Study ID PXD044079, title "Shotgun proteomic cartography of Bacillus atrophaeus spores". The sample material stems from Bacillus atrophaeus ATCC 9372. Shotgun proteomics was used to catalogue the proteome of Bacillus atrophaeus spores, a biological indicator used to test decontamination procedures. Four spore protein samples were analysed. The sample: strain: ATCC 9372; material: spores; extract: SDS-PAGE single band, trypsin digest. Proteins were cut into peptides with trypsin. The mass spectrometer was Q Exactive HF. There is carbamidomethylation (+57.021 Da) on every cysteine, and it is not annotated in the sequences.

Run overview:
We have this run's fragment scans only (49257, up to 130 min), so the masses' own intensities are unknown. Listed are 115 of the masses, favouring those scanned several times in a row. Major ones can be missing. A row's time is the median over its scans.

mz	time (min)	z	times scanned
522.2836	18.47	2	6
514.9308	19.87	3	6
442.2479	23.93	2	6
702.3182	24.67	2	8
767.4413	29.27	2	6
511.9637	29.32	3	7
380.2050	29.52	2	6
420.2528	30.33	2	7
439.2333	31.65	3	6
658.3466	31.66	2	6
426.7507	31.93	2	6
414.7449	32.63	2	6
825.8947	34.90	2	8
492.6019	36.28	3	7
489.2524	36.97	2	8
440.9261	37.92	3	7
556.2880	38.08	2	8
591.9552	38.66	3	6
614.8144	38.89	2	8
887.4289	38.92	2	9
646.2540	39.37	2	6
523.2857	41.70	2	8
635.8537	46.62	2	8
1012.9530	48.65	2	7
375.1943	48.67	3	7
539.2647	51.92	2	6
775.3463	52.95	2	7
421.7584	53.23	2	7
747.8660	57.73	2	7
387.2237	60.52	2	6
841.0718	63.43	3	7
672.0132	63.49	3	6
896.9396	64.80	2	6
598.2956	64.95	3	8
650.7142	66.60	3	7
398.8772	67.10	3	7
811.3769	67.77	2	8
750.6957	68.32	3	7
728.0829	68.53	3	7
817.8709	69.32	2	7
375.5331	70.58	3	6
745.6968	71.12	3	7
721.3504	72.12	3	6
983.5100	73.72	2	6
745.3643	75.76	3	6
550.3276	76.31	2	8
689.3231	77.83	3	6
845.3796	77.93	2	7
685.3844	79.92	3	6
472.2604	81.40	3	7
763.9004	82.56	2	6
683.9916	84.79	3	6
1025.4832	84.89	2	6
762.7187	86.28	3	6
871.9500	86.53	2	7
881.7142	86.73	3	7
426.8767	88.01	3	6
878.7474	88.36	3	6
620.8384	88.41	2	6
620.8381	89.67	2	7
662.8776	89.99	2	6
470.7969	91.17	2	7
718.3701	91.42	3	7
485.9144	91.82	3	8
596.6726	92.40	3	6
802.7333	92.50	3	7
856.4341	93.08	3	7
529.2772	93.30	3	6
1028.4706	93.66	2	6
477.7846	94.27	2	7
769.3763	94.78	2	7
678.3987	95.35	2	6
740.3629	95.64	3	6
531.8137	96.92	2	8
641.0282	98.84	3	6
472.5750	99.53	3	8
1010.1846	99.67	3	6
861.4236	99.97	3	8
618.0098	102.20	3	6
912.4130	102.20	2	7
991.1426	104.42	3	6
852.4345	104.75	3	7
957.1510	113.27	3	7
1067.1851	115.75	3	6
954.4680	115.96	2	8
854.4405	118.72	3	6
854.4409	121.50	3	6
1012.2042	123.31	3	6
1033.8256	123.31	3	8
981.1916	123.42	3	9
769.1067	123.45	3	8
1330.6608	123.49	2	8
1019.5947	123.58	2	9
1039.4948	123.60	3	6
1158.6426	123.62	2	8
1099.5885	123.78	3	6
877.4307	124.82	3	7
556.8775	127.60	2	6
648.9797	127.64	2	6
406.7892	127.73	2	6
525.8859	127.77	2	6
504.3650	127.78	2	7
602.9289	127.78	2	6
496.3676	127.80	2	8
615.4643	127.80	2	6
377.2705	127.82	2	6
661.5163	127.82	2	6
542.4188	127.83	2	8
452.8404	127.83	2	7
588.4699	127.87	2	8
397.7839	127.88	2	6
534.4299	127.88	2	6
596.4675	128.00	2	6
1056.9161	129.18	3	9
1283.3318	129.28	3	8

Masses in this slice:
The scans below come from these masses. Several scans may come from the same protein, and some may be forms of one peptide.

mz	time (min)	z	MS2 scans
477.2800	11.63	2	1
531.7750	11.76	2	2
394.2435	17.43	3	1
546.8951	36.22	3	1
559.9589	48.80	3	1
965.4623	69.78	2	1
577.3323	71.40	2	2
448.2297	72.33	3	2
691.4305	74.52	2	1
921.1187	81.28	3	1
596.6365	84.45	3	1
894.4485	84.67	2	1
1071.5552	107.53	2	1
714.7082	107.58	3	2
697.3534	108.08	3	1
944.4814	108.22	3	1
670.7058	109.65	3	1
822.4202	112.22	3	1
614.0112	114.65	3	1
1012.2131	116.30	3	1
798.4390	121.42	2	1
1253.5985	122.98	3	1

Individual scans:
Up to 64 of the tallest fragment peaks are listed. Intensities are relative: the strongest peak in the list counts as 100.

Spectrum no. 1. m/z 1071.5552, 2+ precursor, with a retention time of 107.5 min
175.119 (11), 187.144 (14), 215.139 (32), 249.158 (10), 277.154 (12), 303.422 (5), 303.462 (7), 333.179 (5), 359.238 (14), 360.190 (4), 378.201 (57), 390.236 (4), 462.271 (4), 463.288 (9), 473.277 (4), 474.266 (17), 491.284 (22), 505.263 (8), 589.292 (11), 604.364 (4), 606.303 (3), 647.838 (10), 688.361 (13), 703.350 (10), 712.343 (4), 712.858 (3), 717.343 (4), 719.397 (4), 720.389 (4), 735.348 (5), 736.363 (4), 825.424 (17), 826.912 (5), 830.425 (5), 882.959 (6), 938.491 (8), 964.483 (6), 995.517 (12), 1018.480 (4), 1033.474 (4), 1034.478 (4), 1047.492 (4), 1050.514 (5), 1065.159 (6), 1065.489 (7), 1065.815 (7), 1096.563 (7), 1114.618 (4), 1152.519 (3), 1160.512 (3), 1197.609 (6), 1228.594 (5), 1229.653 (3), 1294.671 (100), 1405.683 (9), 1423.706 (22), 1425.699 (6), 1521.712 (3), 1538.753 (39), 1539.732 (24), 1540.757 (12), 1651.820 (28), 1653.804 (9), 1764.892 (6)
Interpretation: TLYILDEPTTGLHVDDIAR - 99%
Source protein: UvrABC system protein A (uvrA, A0ABM5M1K5)
Marked peaks: 175.119 = y1 | 187.144 = a2 | 215.139 = b2 | 249.158 = LY-CO internal | 277.154 = LY internal | 359.238 = y3 | 360.190 = b3-H2O | 378.201 = b3 | 390.236 = LYI internal | 463.288 = a4 | 473.277 = b4-H2O | 474.266 = y4 | 491.284 = b4 | 505.263 = YILD internal | 589.292 = y5 | 604.364 = b5 | 647.838 = y12²⁺ | 688.361 = y6 | 703.350 = y13-H2O²⁺ | 719.397 = b6 | 825.424 = y7 | 830.425 = b7-H2O | 882.959 = y16²⁺ | 938.491 = y8 | 964.483 = y17²⁺ | 995.517 = y9 | 1096.563 = y10 | 1197.609 = y11 | 1294.671 = y12 | 1405.683 = y13-H2O | 1423.706 = y13 | 1521.712 = y14-NH3 | 1538.753 = y14 | 1651.820 = y15 | 1764.892 = y16

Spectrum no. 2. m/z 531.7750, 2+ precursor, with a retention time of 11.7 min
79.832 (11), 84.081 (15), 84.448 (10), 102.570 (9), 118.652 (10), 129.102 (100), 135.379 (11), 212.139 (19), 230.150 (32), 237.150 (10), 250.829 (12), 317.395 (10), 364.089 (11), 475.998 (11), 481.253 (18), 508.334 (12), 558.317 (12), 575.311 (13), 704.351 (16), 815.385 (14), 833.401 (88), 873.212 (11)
Interpretation: TKEEVTEAR - 99%
Source protein: 2-oxoisovalerate dehydrogenase subunit alpha (BATR1942_10330, A0ABM5LYH4)
Marked peaks: 84.081 = Imm-K-NH3 | 212.139 = b2-H2O | 230.150 = b2 | 481.253 = y8²⁺ | 575.311 = y5 | 704.351 = y6 | 815.385 = y7-H2O | 833.401 = y7

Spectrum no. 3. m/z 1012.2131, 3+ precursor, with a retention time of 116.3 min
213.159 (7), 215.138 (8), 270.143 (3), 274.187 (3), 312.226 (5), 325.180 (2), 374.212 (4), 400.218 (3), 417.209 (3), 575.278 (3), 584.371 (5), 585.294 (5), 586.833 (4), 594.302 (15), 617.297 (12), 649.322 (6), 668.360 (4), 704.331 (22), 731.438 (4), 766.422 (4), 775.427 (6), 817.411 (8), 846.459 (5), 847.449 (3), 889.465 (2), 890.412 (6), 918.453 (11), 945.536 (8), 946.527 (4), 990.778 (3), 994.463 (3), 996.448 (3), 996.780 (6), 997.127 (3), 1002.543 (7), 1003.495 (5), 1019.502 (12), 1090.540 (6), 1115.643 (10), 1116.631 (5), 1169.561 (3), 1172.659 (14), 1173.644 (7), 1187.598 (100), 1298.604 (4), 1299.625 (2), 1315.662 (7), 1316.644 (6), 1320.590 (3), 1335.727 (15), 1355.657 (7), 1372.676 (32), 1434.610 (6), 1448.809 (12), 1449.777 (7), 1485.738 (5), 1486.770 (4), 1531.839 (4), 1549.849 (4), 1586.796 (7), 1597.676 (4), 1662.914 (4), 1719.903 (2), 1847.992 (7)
Interpretation: KLQTLFDVGLGYITLGQPATTLSGGEAQR - 99%
Source protein: UvrABC system protein A (uvrA, A0ABM5M1K5)
Marked peaks: 215.138 = TL internal | 270.143 = PAT internal | 374.212 = y3 | 400.218 = TLGQ internal | 584.371 = b5 | 585.294 = y12-H2O²⁺ | 586.833 = b11²⁺ | 594.302 = y12²⁺ | 617.297 = y6 | 649.322 = y13-H2O²⁺ | 668.360 = b12²⁺ | 704.331 = y7 | 731.438 = b6 | 766.422 = b14-H2O²⁺ | 775.427 = b14²⁺ | 817.411 = y8 | 846.459 = b7 | 918.453 = y9 | 945.536 = b8 | 1002.543 = b9 | 1019.502 = y10 | 1090.540 = y11 | 1115.643 = b10 | 1169.561 = y12-H2O | 1172.659 = b11 | 1187.598 = y12 | 1298.604 = y13-NH3 | 1315.662 = y13 | 1335.727 = b12 | 1355.657 = y14-NH3 | 1372.676 = y14 | 1448.809 = b13 | 1485.738 = y15 | 1531.839 = b14-H2O | 1549.849 = b14 | 1586.796 = y16 | 1662.914 = b15 | 1847.992 = b17

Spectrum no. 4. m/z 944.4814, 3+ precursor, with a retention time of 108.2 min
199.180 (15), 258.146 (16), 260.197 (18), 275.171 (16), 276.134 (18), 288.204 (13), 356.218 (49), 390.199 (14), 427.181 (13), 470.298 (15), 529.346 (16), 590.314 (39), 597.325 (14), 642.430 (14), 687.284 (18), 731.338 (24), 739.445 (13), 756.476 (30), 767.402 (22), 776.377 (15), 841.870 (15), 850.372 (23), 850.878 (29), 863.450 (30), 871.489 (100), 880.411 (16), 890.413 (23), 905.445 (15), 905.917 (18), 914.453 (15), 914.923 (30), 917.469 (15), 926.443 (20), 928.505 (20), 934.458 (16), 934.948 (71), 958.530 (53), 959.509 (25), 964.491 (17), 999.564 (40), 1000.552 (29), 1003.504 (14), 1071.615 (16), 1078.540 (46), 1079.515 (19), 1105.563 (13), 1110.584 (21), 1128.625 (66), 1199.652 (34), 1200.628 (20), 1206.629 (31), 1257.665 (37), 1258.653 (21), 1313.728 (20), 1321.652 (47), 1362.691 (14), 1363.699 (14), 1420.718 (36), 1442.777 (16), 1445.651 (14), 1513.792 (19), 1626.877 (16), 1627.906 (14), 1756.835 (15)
Interpretation: QFLGQM(ox)DKPDVDAIEGLSPAISIDQK - 90%
Source protein: UvrABC system protein A (uvrA, A0ABM5M1K5)
Marked peaks: 258.146 = y2-NH3 | 275.171 = y2 | 276.134 = b2 | 390.199 = y3 | 427.181 = PDVD internal | 590.314 = y5 | 597.325 = PAISID internal | 731.338 = b13²⁺ | 871.489 = y8 | 1128.625 = y11 | 1257.665 = y12
Apparently also in the isolation window: ILEIVDKNTPMLEAFR, charge 2, m/z 945.01; its peaks: 356.218 = b3 | 863.450 = y7 | 964.491 = y8 | 1078.540 = y9 | 1206.629 = y10 | 1321.652 = y11 | 1420.718 = y12

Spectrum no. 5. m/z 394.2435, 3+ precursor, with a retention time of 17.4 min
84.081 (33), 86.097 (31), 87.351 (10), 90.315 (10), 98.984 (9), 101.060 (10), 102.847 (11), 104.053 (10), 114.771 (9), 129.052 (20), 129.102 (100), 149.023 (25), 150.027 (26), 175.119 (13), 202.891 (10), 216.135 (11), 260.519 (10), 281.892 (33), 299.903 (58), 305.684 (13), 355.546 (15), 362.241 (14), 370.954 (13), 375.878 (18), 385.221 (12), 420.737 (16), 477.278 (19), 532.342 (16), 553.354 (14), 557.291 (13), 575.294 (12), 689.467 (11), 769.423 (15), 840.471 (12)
Interpretation: VKLASELHKR - 99%
Source protein: UvrABC system protein A (uvrA, A0ABM5M1K5)
Marked peaks: 84.081 = Imm-K-NH3 | 86.097 = Imm-L/I | 175.119 = y1 | 305.684 = b6-H2O²⁺ | 385.221 = y6²⁺ | 420.737 = y7²⁺ | 477.278 = y8²⁺ | 553.354 = y4 | 769.423 = y6 | 840.471 = y7

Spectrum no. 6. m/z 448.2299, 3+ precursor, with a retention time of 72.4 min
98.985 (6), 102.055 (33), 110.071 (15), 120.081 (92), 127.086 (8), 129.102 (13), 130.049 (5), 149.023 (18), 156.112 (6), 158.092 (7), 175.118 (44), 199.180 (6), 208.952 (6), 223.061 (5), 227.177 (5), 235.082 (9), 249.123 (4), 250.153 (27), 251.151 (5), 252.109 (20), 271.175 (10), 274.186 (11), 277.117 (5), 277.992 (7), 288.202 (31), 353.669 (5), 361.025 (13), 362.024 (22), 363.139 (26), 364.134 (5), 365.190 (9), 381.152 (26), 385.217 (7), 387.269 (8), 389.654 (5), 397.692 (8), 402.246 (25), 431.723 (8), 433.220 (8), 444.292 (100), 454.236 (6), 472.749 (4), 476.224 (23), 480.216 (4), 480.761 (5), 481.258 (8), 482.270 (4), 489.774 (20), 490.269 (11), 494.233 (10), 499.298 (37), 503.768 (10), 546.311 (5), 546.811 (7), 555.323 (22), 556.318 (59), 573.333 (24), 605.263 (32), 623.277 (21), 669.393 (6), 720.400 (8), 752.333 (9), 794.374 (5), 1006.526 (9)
Interpretation: ENHIEFEGVLR - 99%
Source protein: UvrABC system protein A (uvrA, A0ABM5M1K5)
Marked peaks: 102.055 = a1 | 110.071 = Imm-H | 120.081 = Imm-F | 158.092 = y1-NH3 | 175.118 = y1 | 249.123 = EF-CO internal | 251.151 = HI internal | 252.109 = NH internal | 271.175 = y2-NH3 | 277.117 = EF internal | 288.202 = y2 | 363.139 = b3-H2O | 365.190 = NHI internal | 381.152 = b3 | 387.269 = y3 | 444.292 = y4 | 476.224 = b4-H2O | 494.233 = b4 | 555.323 = y5-H2O | 573.333 = y5 | 605.263 = b5-H2O | 623.277 = b5 | 720.400 = y6 | 752.333 = b6-H2O

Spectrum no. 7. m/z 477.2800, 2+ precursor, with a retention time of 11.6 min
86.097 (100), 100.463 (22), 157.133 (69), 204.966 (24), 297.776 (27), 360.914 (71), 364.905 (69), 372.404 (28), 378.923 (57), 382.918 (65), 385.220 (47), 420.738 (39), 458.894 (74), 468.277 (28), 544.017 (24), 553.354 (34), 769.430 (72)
Relative to scan 5, the neutral mass is about 227.16 Da lighter. The peaks in common include scan 5's y4, y6, y6²⁺ and y7²⁺.
Interpretation: LASELHKR - 90%
Source protein: UvrABC system protein A (uvrA, A0ABM5M1K5)
Marked peaks: 86.097 = Imm-L/I | 157.133 = a2 | 385.220 = y6²⁺ | 420.738 = y7²⁺ | 468.277 = p-H2O²⁺ | 553.354 = y4 | 769.430 = y6

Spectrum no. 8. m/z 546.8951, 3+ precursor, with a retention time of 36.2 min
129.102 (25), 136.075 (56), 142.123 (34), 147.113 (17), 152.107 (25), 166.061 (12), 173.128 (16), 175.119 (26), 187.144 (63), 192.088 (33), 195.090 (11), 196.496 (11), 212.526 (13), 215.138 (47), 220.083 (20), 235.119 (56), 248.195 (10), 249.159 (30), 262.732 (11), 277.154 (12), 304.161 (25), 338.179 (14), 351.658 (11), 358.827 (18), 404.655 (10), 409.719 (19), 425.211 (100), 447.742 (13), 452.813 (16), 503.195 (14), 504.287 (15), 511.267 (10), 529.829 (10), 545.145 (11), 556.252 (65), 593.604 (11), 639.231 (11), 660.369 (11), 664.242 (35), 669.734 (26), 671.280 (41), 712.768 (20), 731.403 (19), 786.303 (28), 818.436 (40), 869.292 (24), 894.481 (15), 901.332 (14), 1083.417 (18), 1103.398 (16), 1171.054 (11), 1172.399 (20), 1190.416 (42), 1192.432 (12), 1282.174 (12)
Interpretation: LTPHSSDDDDMSYR - 99%
Source protein: 2-oxoisovalerate dehydrogenase subunit alpha (BATR1942_10330, A0ABM5LYH4)
Marked peaks: 136.075 = Imm-Y | 175.119 = y1 | 187.144 = a2 | 215.138 = b2 | 235.119 = PH internal | 338.179 = y2 | 425.211 = y3 | 556.252 = y4 | 639.231 = PHSSDD internal | 664.242 = y11²⁺ | 671.280 = y5 | 712.768 = y12²⁺ | 786.303 = y6 | 901.332 = y7 | 1083.417 = b10 | 1103.398 = y9 | 1172.399 = y10-H2O | 1190.416 = y10

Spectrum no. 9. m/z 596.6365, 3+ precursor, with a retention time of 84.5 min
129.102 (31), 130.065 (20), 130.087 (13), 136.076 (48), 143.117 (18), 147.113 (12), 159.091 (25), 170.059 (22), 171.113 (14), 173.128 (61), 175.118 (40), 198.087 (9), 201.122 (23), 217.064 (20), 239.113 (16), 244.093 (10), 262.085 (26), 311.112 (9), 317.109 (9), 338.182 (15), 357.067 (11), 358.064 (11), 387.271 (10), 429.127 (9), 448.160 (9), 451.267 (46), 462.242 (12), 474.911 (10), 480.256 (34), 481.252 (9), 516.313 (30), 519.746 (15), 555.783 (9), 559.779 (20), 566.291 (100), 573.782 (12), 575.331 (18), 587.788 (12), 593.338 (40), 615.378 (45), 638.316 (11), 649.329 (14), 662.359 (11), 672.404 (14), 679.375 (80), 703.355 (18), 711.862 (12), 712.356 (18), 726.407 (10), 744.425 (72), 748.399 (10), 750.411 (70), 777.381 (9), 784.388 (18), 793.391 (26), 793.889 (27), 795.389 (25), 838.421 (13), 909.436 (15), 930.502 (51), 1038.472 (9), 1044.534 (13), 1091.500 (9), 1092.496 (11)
Interpretation: HTALGLSDNEAIDIYR - 99%
Source protein: 2-oxoisovalerate dehydrogenase subunit alpha (BATR1942_10330, A0ABM5LYH4)
Marked peaks: 136.076 = Imm-Y | 143.117 = LG-CO internal | 171.113 = LG internal | 173.128 = LS-CO internal | 175.118 = y1 | 201.122 = LS internal | 239.113 = b2 | 244.093 = NE internal | 317.109 = SDN internal | 338.182 = y2 | 451.267 = y3 | 462.242 = b5-H2O | 480.256 = b5 | 519.746 = b10²⁺ | 566.291 = y4 | 575.331 = b6-H2O | 593.338 = b6 | 662.359 = b7-H2O | 679.375 = y5 | 750.411 = y6 | 777.381 = b8-H2O | 795.389 = b8 | 909.436 = b9 | 1038.472 = b10 | 1091.500 = b11-H2O | 1092.496 = b11-NH3

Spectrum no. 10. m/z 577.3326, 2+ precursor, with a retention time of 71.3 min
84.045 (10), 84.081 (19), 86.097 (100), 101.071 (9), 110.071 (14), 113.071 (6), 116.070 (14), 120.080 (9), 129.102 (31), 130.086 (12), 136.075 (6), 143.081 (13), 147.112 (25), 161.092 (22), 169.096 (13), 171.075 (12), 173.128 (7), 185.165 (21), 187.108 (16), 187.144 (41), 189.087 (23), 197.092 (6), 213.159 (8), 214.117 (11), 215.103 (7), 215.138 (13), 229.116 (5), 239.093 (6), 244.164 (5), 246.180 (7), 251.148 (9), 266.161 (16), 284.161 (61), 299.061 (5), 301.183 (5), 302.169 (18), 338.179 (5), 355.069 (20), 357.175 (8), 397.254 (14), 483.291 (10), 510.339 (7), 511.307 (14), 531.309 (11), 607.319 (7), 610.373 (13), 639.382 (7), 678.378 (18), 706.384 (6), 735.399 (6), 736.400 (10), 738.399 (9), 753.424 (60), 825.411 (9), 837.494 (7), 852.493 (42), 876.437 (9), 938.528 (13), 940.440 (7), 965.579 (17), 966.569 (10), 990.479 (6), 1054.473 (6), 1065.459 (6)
Interpretation: STLVNEILHK - 99%
Source protein: UvrABC system protein A (uvrA, A0ABM5M1K5)
Marked peaks: 84.045 = Imm-E-H2O | 84.081 = Imm-K-NH3 | 86.097 = Imm-L/I | 110.071 = Imm-H | 129.102 = y1-H2O | 130.086 = y1-NH3 | 147.112 = y1 | 161.092 = a2 | 171.075 = b2-H2O | 185.165 = LV-CO internal | 187.144 = TL-CO internal | 189.087 = b2 | 213.159 = LV internal | 214.117 = VN internal | 215.138 = TL internal | 251.148 = LH internal | 266.161 = y2-H2O | 284.161 = b3-H2O | 302.169 = b3 | 357.175 = NEI internal | 397.254 = y3 | 483.291 = y8²⁺ | 510.339 = y4 | 639.382 = y5 | 736.400 = y6-NH3 | 753.424 = y6 | 852.493 = y7 | 965.579 = y8

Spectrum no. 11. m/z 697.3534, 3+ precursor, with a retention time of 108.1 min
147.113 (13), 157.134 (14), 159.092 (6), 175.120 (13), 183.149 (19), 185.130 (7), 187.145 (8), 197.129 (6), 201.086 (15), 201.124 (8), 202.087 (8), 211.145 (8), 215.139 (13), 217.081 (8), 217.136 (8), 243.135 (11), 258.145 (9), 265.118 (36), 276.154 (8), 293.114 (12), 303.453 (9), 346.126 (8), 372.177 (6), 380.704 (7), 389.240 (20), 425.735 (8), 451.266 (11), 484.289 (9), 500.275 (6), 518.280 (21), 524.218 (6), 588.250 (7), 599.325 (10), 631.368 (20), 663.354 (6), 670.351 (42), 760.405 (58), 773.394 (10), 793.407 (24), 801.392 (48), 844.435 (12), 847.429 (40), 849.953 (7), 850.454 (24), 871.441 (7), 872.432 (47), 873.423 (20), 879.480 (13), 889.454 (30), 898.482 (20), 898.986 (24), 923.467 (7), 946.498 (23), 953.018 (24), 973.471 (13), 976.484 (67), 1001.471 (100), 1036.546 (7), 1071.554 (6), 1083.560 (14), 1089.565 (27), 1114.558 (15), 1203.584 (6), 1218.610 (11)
Interpretation: VRIDGEMAELSEEIELEK - 90%
Source protein: UvrABC system protein A (uvrA, A0ABM5M1K5)
Marked peaks: 147.113 = y1 | 201.086 = AE internal | 201.124 = LS internal | 215.139 = EL-CO internal | 217.081 = SE internal | 243.135 = EL internal | 258.145 = y2-H2O | 276.154 = y2 | 346.126 = SEE internal | 372.177 = EEI internal | 380.704 = y6²⁺ | 389.240 = y3 | 484.289 = b4 | 500.275 = y4-H2O | 518.280 = y4 | 631.368 = y5 | 670.351 = b6 | 760.405 = y6 | 773.394 = a7 | 801.392 = b7 | 844.435 = a8 | 871.441 = y7-H2O | 872.432 = b8 | 889.454 = y7 | 973.471 = a9 | 976.484 = y8 | 1001.471 = b9 | 1071.554 = y9-H2O | 1089.565 = y9 | 1114.558 = b10 | 1218.610 = y10

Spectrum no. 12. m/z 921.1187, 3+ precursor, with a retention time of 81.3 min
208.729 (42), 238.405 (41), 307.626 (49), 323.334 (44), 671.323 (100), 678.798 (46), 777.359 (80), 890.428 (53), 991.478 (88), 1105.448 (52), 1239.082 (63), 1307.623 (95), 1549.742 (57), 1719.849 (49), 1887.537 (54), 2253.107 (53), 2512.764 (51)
Interpretation: VGKPHCPEHGIEITSQTIEQMVDR - 90%
Source protein: UvrABC system protein A (uvrA, A0ABM5M1K5)
Marked peaks: 671.323 = b12²⁺ | 777.359 = y6 | 890.428 = y7 | 991.478 = y8 | 1239.082 = y21²⁺ | 1307.623 = y11 | 1549.742 = y13 | 1719.849 = y15

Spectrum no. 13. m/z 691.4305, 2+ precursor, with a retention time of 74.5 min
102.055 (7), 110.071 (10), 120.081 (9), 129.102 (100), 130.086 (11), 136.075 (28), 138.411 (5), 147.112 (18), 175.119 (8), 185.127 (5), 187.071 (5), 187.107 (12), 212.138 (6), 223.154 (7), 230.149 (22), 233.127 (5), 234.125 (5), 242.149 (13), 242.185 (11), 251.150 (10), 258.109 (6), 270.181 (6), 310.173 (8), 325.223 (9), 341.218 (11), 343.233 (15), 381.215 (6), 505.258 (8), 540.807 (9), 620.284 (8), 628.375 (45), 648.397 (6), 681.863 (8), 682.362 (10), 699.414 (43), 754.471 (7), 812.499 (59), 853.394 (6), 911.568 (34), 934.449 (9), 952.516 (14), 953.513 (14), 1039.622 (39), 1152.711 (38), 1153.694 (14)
Interpretation: TKLQVLAPIVSGR - 99%
Source protein: UvrABC system protein A (uvrA, A0ABM5M1K5)
Marked peaks: 175.119 = y1 | 185.127 = LA internal | 187.107 = VS internal | 212.138 = b2-H2O | 230.149 = b2 | 242.149 = LQ internal | 242.185 = KL internal | 325.223 = b3-H2O | 341.218 = LQV internal | 343.233 = b3 | 628.375 = y6 | 699.414 = y7 | 754.471 = b7 | 812.499 = y8 | 911.568 = y9 | 1039.622 = y10 | 1152.711 = y11

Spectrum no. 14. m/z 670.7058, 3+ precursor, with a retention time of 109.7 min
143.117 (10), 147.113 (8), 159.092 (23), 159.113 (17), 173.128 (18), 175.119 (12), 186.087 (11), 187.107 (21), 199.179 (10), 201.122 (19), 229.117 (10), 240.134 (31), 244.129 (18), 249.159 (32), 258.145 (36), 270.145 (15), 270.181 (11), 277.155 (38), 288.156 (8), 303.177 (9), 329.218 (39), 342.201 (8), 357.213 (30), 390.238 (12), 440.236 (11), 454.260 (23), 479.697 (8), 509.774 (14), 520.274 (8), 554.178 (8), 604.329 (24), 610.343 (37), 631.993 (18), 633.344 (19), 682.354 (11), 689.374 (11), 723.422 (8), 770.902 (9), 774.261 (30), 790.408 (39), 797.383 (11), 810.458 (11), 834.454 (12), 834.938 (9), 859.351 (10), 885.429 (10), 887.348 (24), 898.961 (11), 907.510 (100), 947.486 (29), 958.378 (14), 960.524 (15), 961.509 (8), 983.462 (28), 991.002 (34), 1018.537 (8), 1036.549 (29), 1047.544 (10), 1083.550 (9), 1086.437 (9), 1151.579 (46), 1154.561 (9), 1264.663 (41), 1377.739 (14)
Interpretation: LSGVLYILDEPSIGLHQR - 99%
Source protein: UvrABC system protein A (uvrA, A0ABM5M1K5)
Marked peaks: 173.128 = a2 | 175.119 = y1 | 201.122 = b2 | 229.117 = LD internal | 240.134 = b3-H2O | 244.129 = SGV internal | 249.159 = LY-CO internal | 258.145 = b3 | 270.181 = GVL internal | 277.155 = LY internal | 303.177 = y2 | 329.218 = a4 | 342.201 = ILD internal | 357.213 = b4 | 390.238 = LYI internal | 440.236 = y3 | 454.260 = y8²⁺ | 509.774 = y9-H2O²⁺ | 610.343 = y5 | 689.374 = y12²⁺ | 723.422 = y6 | 770.902 = y13²⁺ | 810.458 = y7 | 907.510 = y8 | 1018.537 = y9-H2O | 1036.549 = y9 | 1151.579 = y10 | 1264.663 = y11 | 1377.739 = y12

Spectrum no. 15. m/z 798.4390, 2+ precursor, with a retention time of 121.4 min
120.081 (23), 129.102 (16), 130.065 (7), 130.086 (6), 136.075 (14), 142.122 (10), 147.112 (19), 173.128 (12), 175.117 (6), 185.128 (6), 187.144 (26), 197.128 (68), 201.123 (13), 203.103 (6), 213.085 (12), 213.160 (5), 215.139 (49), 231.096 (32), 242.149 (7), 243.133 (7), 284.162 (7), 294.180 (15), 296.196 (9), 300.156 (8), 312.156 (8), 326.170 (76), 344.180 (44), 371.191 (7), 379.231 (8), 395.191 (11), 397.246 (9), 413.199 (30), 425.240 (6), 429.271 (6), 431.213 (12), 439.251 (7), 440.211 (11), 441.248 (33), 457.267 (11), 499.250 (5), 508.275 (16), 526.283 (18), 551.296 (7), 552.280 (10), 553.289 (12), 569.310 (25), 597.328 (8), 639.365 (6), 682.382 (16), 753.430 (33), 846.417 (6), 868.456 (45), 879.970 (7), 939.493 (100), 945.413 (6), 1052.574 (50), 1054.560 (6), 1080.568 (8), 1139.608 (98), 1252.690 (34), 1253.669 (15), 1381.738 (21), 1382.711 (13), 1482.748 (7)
Interpretation: ITELSIADALQFFK - 99%
Source protein: UvrABC system protein A (uvrA, A0ABM5M1K5)
Marked peaks: 120.081 = Imm-F | 129.102 = y1-H2O | 130.086 = y1-NH3 | 147.112 = y1 | 173.128 = LS-CO internal | 185.128 = IA internal | 187.144 = a2 | 197.128 = b2-H2O | 201.123 = LS internal | 203.103 = TE-CO internal | 213.085 = TE-H2O internal | 215.139 = b2 | 231.096 = TE internal | 242.149 = LQ internal | 243.133 = EL internal | 294.180 = y2 | 300.156 = IAD internal | 326.170 = b3-H2O | 344.180 = b3 | 371.191 = IADA internal | 429.271 = a4 | 431.213 = TELS internal | 439.251 = b4-H2O | 441.248 = y3 | 457.267 = b4 | 526.283 = b5-H2O | 551.296 = y4-H2O | 552.280 = y4-NH3 | 569.310 = y4 | 639.365 = b6-H2O | 753.430 = y6 | 868.456 = y7 | 939.493 = y8 | 1052.574 = y9 | 1139.608 = y10 | 1252.690 = y11 | 1381.738 = y12

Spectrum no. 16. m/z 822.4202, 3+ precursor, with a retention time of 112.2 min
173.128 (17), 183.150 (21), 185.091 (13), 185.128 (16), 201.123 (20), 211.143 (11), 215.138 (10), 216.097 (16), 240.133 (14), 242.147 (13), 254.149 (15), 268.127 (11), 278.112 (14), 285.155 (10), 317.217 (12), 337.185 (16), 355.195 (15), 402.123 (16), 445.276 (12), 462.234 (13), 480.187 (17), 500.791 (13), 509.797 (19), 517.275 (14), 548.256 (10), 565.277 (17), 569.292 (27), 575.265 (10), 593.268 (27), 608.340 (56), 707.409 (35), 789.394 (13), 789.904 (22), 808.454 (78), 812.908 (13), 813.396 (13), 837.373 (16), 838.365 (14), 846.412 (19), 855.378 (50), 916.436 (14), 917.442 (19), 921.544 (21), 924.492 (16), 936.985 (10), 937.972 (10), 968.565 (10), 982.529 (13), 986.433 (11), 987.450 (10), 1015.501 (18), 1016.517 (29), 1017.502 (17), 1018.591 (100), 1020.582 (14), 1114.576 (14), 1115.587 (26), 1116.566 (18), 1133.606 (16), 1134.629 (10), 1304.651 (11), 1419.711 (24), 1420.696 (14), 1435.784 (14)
Interpretation: AIGYGMPGVTVDGNDPLTVYQAVK - 99%
Source protein: 2-oxoisovalerate dehydrogenase subunit alpha (BATR1942_10330, A0ABM5LYH4)
Marked peaks: 173.128 = VT-CO internal | 183.150 = PL-CO internal | 185.128 = b2 | 201.123 = VT internal | 211.143 = PL internal | 215.138 = LT internal | 242.147 = b3 | 254.149 = PGV internal | 278.112 = GYG internal | 317.217 = y3 | 355.195 = PGVT internal | 402.123 = DGND internal | 445.276 = y4 | 462.234 = b5 | 500.791 = y9-H2O²⁺ | 509.797 = y9²⁺ | 565.277 = a6 | 569.292 = PGVTVD internal | 575.265 = b6-H2O | 593.268 = b6 | 608.340 = y5 | 707.409 = y6 | 808.454 = y7 | 846.412 = b9 | 921.544 = y8 | 936.985 = y18²⁺ | 1018.591 = y9 | 1133.606 = y10 | 1419.711 = y13

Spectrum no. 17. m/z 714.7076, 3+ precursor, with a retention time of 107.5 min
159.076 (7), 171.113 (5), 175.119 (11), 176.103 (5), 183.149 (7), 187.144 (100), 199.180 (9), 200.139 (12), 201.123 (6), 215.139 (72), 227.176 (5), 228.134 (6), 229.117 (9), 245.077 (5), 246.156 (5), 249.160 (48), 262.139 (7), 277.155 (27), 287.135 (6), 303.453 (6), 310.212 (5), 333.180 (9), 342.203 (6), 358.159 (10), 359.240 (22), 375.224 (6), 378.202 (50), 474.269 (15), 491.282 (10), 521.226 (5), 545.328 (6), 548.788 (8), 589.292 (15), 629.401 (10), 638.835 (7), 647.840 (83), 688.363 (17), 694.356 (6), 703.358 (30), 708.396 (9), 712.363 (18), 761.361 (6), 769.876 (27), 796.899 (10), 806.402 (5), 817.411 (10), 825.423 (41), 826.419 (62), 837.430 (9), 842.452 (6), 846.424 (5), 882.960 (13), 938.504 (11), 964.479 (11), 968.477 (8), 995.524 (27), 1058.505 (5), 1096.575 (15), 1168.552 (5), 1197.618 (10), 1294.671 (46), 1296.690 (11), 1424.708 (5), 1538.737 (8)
Same neutral mass as scan 1, in a different charge state and at about the same time. The peaks in common include that scan's y9, y10, y11, y12, y12²⁺, y14, y16²⁺ and y17²⁺.
Interpretation: TLYILDEPTTGLHVDDIAR - 99%
Source protein: UvrABC system protein A (uvrA, A0ABM5M1K5)
Marked peaks: 159.076 = TG internal | 171.113 = GL internal | 175.119 = y1 | 187.144 = a2 | 199.180 = IL-CO internal | 201.123 = LD-CO internal | 215.139 = b2 | 227.176 = IL internal | 229.117 = LD internal | 245.077 = DE internal | 246.156 = y2 | 249.160 = LY-CO internal | 277.155 = LY internal | 342.203 = ILD internal | 358.159 = LDE internal | 359.240 = y3 | 378.202 = b3 | 474.269 = y4 | 491.282 = b4 | 548.788 = y10²⁺ | 589.292 = y5 | 638.835 = y12-H2O²⁺ | 647.840 = y12²⁺ | 688.363 = y6 | 703.358 = y13-H2O²⁺ | 712.363 = y13²⁺ | 761.361 = y14-NH3²⁺ | 769.876 = y14²⁺ | 817.411 = y15-H2O²⁺ | 825.423 = y7 | 826.419 = y15²⁺ | 882.960 = y16²⁺ | 938.504 = y8 | 964.479 = y17²⁺ | 995.524 = y9 | 1096.575 = y10 | 1197.618 = y11 | 1294.671 = y12 | 1538.737 = y14

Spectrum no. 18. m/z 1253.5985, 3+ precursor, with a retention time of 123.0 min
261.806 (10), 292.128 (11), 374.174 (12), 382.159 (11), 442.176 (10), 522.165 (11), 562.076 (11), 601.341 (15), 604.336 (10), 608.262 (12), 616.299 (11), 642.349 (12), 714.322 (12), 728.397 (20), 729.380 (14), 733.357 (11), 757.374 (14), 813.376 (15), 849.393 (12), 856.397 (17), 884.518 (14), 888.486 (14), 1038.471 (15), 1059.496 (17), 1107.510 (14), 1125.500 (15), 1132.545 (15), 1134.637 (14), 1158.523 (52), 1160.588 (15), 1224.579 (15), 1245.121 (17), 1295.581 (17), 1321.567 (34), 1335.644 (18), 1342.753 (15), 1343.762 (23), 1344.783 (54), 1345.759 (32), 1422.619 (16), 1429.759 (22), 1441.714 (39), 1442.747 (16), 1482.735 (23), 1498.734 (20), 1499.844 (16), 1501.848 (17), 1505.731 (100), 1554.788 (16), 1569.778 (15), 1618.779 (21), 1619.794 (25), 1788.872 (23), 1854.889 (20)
Interpretation: MLEEIMTIVNQATDEAEKAPYAAPESTLDNVYAE with an M+2 precursor - 55%
Source protein: 2-oxoisovalerate dehydrogenase subunit alpha (BATR1942_10330, A0ABM5LYH4), if the peptide is right
Marked peaks: 374.174 = b3 | 382.159 = y3 | 616.299 = b5 | 1059.496 = b19²⁺ | 1505.731 = y28²⁺ | 1618.779 = y30-H2O²⁺

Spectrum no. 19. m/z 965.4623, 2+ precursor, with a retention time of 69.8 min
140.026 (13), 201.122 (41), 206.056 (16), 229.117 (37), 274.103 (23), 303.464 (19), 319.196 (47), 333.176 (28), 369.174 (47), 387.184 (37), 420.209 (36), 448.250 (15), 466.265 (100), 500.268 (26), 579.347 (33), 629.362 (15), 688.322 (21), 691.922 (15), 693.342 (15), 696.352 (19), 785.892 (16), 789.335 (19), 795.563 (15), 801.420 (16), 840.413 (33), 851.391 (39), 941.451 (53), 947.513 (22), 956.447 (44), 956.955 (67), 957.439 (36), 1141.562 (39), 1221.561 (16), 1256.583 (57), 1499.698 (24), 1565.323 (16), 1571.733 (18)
Interpretation: EVMADKDSLTGSYLSGEK - 99%
Source protein: UvrABC system protein A (uvrA, A0ABM5M1K5)
Marked peaks: 201.122 = a2 | 229.117 = b2 | 274.103 = SGE internal | 333.176 = y3 | 387.184 = LSGE internal | 420.209 = y4 | 696.352 = y6 | 785.892 = y15²⁺ | 789.335 = b7 | 840.413 = y8 | 851.391 = y16²⁺ | 941.451 = y9 | 956.447 = p-H2O²⁺ | 956.955 = p-NH3²⁺ | 1141.562 = y11 | 1256.583 = y12 | 1499.698 = y14

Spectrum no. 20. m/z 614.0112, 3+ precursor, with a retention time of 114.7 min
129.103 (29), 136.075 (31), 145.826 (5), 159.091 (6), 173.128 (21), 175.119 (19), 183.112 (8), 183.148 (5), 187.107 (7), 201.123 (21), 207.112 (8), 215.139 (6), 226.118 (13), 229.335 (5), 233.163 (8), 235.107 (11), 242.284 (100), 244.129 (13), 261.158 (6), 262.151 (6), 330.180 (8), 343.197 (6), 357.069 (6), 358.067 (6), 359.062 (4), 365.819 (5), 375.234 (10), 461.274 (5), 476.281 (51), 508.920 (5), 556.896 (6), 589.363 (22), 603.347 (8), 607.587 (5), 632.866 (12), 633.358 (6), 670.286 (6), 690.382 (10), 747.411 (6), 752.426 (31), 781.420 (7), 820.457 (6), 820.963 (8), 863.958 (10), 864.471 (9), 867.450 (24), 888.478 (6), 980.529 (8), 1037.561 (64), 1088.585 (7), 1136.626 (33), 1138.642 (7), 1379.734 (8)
Interpretation: LSFLDKVGLDYLTLSR - 99%
Source protein: UvrABC system protein A (uvrA, A0ABM5M1K5)
Marked peaks: 136.075 = Imm-Y | 173.128 = a2 | 175.119 = y1 | 183.112 = b2-H2O | 201.123 = b2 | 207.112 = SF-CO internal | 215.139 = LT internal | 233.163 = FL-CO internal | 235.107 = SF internal | 244.129 = DK internal | 261.158 = FL internal | 262.151 = y2 | 330.180 = b3-H2O | 343.197 = DKV internal | 375.234 = y3 | 461.274 = b4 | 476.281 = y4 | 589.363 = y5 | 632.866 = y11²⁺ | 690.382 = y12²⁺ | 752.426 = y6 | 781.420 = b14-NH3²⁺ | 820.457 = y14²⁺ | 820.963 = y14²⁺ M+1 | 863.958 = y15²⁺ | 867.450 = y7 | 980.529 = y8 | 1037.561 = y9 | 1088.585 = b10 | 1136.626 = y10 | 1379.734 = y12

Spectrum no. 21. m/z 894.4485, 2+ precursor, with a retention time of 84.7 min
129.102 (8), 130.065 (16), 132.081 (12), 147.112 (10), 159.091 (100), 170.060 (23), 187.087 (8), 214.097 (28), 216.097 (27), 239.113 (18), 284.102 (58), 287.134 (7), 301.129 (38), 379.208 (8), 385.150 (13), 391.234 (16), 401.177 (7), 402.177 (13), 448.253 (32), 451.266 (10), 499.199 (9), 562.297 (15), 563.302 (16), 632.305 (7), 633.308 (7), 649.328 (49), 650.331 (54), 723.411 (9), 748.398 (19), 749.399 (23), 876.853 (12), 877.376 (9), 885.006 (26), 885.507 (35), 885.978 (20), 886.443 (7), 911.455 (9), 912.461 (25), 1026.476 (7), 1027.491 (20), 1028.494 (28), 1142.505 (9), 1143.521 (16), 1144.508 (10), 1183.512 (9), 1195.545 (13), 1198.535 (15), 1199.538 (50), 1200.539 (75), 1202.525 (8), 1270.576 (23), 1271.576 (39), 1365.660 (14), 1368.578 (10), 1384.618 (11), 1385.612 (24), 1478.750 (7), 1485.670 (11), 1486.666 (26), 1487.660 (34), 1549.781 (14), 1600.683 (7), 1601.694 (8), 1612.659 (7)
Interpretation: HTALGLSDNEAIDIYR - 90%
Source protein: 2-oxoisovalerate dehydrogenase subunit alpha (BATR1942_10330, A0ABM5LYH4)
Marked peaks: 239.113 = b2 | 451.266 = y3 | 1195.545 = y10 | 1365.660 = y12 | 1478.750 = y13 | 1549.781 = y14
Apparently also in the isolation window: WNTNAGDDYVSNGPFK, charge 2, m/z 892.90; its peaks: 147.112 = y1 | 301.129 = b2 | 391.234 = y3 | 402.177 = b3 | 448.253 = y4 | 562.297 = y5 | 649.328 = y6 | 748.398 = y7 | 911.455 = y8 | 1198.535 = y11

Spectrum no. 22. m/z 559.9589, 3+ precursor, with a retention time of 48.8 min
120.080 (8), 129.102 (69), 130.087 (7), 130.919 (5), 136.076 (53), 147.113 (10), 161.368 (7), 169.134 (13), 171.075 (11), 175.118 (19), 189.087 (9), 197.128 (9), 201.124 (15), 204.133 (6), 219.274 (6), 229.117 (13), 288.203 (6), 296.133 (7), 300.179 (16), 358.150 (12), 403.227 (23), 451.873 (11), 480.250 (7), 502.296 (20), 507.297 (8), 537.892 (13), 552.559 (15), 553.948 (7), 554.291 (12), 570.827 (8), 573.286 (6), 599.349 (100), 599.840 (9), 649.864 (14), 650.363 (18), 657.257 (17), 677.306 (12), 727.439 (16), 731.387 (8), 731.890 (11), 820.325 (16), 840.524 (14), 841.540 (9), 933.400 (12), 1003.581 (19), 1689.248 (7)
Interpretation: ESYTGHYLKPVVER - 99%
Source protein: UvrABC system protein A (uvrA, A0ABM5M1K5)
Marked peaks: 136.076 = Imm-Y | 169.134 = PV-CO internal | 175.118 = y1 | 189.087 = a2 | 197.128 = PV internal | 201.124 = VE-CO internal | 229.117 = VE internal | 296.133 = TGH internal | 300.179 = y5²⁺ | 358.150 = GHY internal | 403.227 = y3 | 502.296 = y4 | 553.948 = p-H2O³⁺ | 570.827 = y9²⁺ | 599.349 = y5 | 649.864 = y11²⁺ | 650.363 = y11²⁺ M+1 | 657.257 = b6-H2O | 727.439 = y6 | 731.387 = y12²⁺ | 731.890 = y12²⁺ M+1 | 820.325 = b7-H2O | 840.524 = y7 | 933.400 = b8-H2O | 1003.581 = y8

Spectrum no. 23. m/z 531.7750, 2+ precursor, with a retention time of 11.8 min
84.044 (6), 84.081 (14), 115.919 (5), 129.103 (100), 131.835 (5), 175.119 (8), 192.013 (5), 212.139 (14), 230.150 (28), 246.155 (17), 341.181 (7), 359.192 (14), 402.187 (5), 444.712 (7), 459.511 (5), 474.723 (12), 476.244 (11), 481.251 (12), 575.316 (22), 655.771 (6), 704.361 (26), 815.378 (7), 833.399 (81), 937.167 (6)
The same precursor as scan 2 and at about the same time. Shared peaks include that scan's b2, y5, y6, y7 and y8²⁺.
Interpretation: TKEEVTEAR - 99%
Source protein: 2-oxoisovalerate dehydrogenase subunit alpha (BATR1942_10330, A0ABM5LYH4)
Marked peaks: 84.044 = Imm-E-H2O | 84.081 = Imm-K-NH3 | 175.119 = y1 | 212.139 = b2-H2O | 230.150 = b2 | 246.155 = y2 | 341.181 = b3-H2O | 359.192 = b3 | 444.712 = b8²⁺ | 476.244 = y4 | 481.251 = y8²⁺ | 575.316 = y5 | 704.361 = y6 | 815.378 = y7-H2O | 833.399 = y7

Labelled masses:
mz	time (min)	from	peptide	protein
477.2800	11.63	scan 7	LASELHKR	uvrA
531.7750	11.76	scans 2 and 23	TKEEVTEAR	2-oxoisovalerate dehydrogenase subunit alpha (A0ABM5LYH4)
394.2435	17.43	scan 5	VKLASELHKR	uvrA
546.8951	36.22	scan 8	LTPHSSDDDDMSYR	2-oxoisovalerate dehydrogenase subunit alpha (A0ABM5LYH4)
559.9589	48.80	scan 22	ESYTGHYLKPVVER	uvrA
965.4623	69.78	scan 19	EVMADKDSLTGSYLSGEK	uvrA
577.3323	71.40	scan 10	STLVNEILHK	uvrA
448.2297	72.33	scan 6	ENHIEFEGVLR	uvrA
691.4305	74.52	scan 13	TKLQVLAPIVSGR	uvrA
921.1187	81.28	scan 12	VGKPHCPEHGIEITSQTIEQMVDR	uvrA
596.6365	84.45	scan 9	HTALGLSDNEAIDIYR	2-oxoisovalerate dehydrogenase subunit alpha (A0ABM5LYH4)
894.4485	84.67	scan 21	HTALGLSDNEAIDIYR	2-oxoisovalerate dehydrogenase subunit alpha (A0ABM5LYH4)
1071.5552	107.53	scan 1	TLYILDEPTTGLHVDDIAR	uvrA
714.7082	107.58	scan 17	TLYILDEPTTGLHVDDIAR	uvrA
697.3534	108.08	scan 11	VRIDGEMAELSEEIELEK	uvrA
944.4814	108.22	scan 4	QFLGQM(ox)DKPDVDAIEGLSPAISIDQK	uvrA
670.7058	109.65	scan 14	LSGVLYILDEPSIGLHQR	uvrA
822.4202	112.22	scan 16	AIGYGMPGVTVDGNDPLTVYQAVK	2-oxoisovalerate dehydrogenase subunit alpha (A0ABM5LYH4)
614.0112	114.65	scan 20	LSFLDKVGLDYLTLSR	uvrA
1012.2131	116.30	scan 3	KLQTLFDVGLGYITLGQPATTLSGGEAQR	uvrA
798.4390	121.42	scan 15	ITELSIADALQFFK	uvrA
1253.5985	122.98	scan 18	MLEEIMTIVNQATDEAEKAPYAAPESTLDNVYAE with an M+2 precursor (uncertain)	2-oxoisovalerate dehydrogenase subunit alpha (A0ABM5LYH4), if the peptide is right

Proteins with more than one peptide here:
- Scans 1, 3, 4, 5, 6, 7, 10, 11, 12, 13, 14, 15, 17, 19, 20 and 22: 15 peptides of UvrABC system protein A (uvrA, A0ABM5M1K5). These scans cover residues 65-90, 117-140, 148-160, 179-196, 369-379, 431-444, 467-482, 505-522, 579-596, 646-655, 807-845, 850-868 and 927-940 of its 957 residues.
- Scans 2, 8, 9, 16, 21 and 23: 4 peptides of 2-oxoisovalerate dehydrogenase subunit alpha (BATR1942_10330, A0ABM5LYH4). These scans cover residues 6-21, 204-227 and 249-271 of its 330 residues. Scan 18 may belong here too.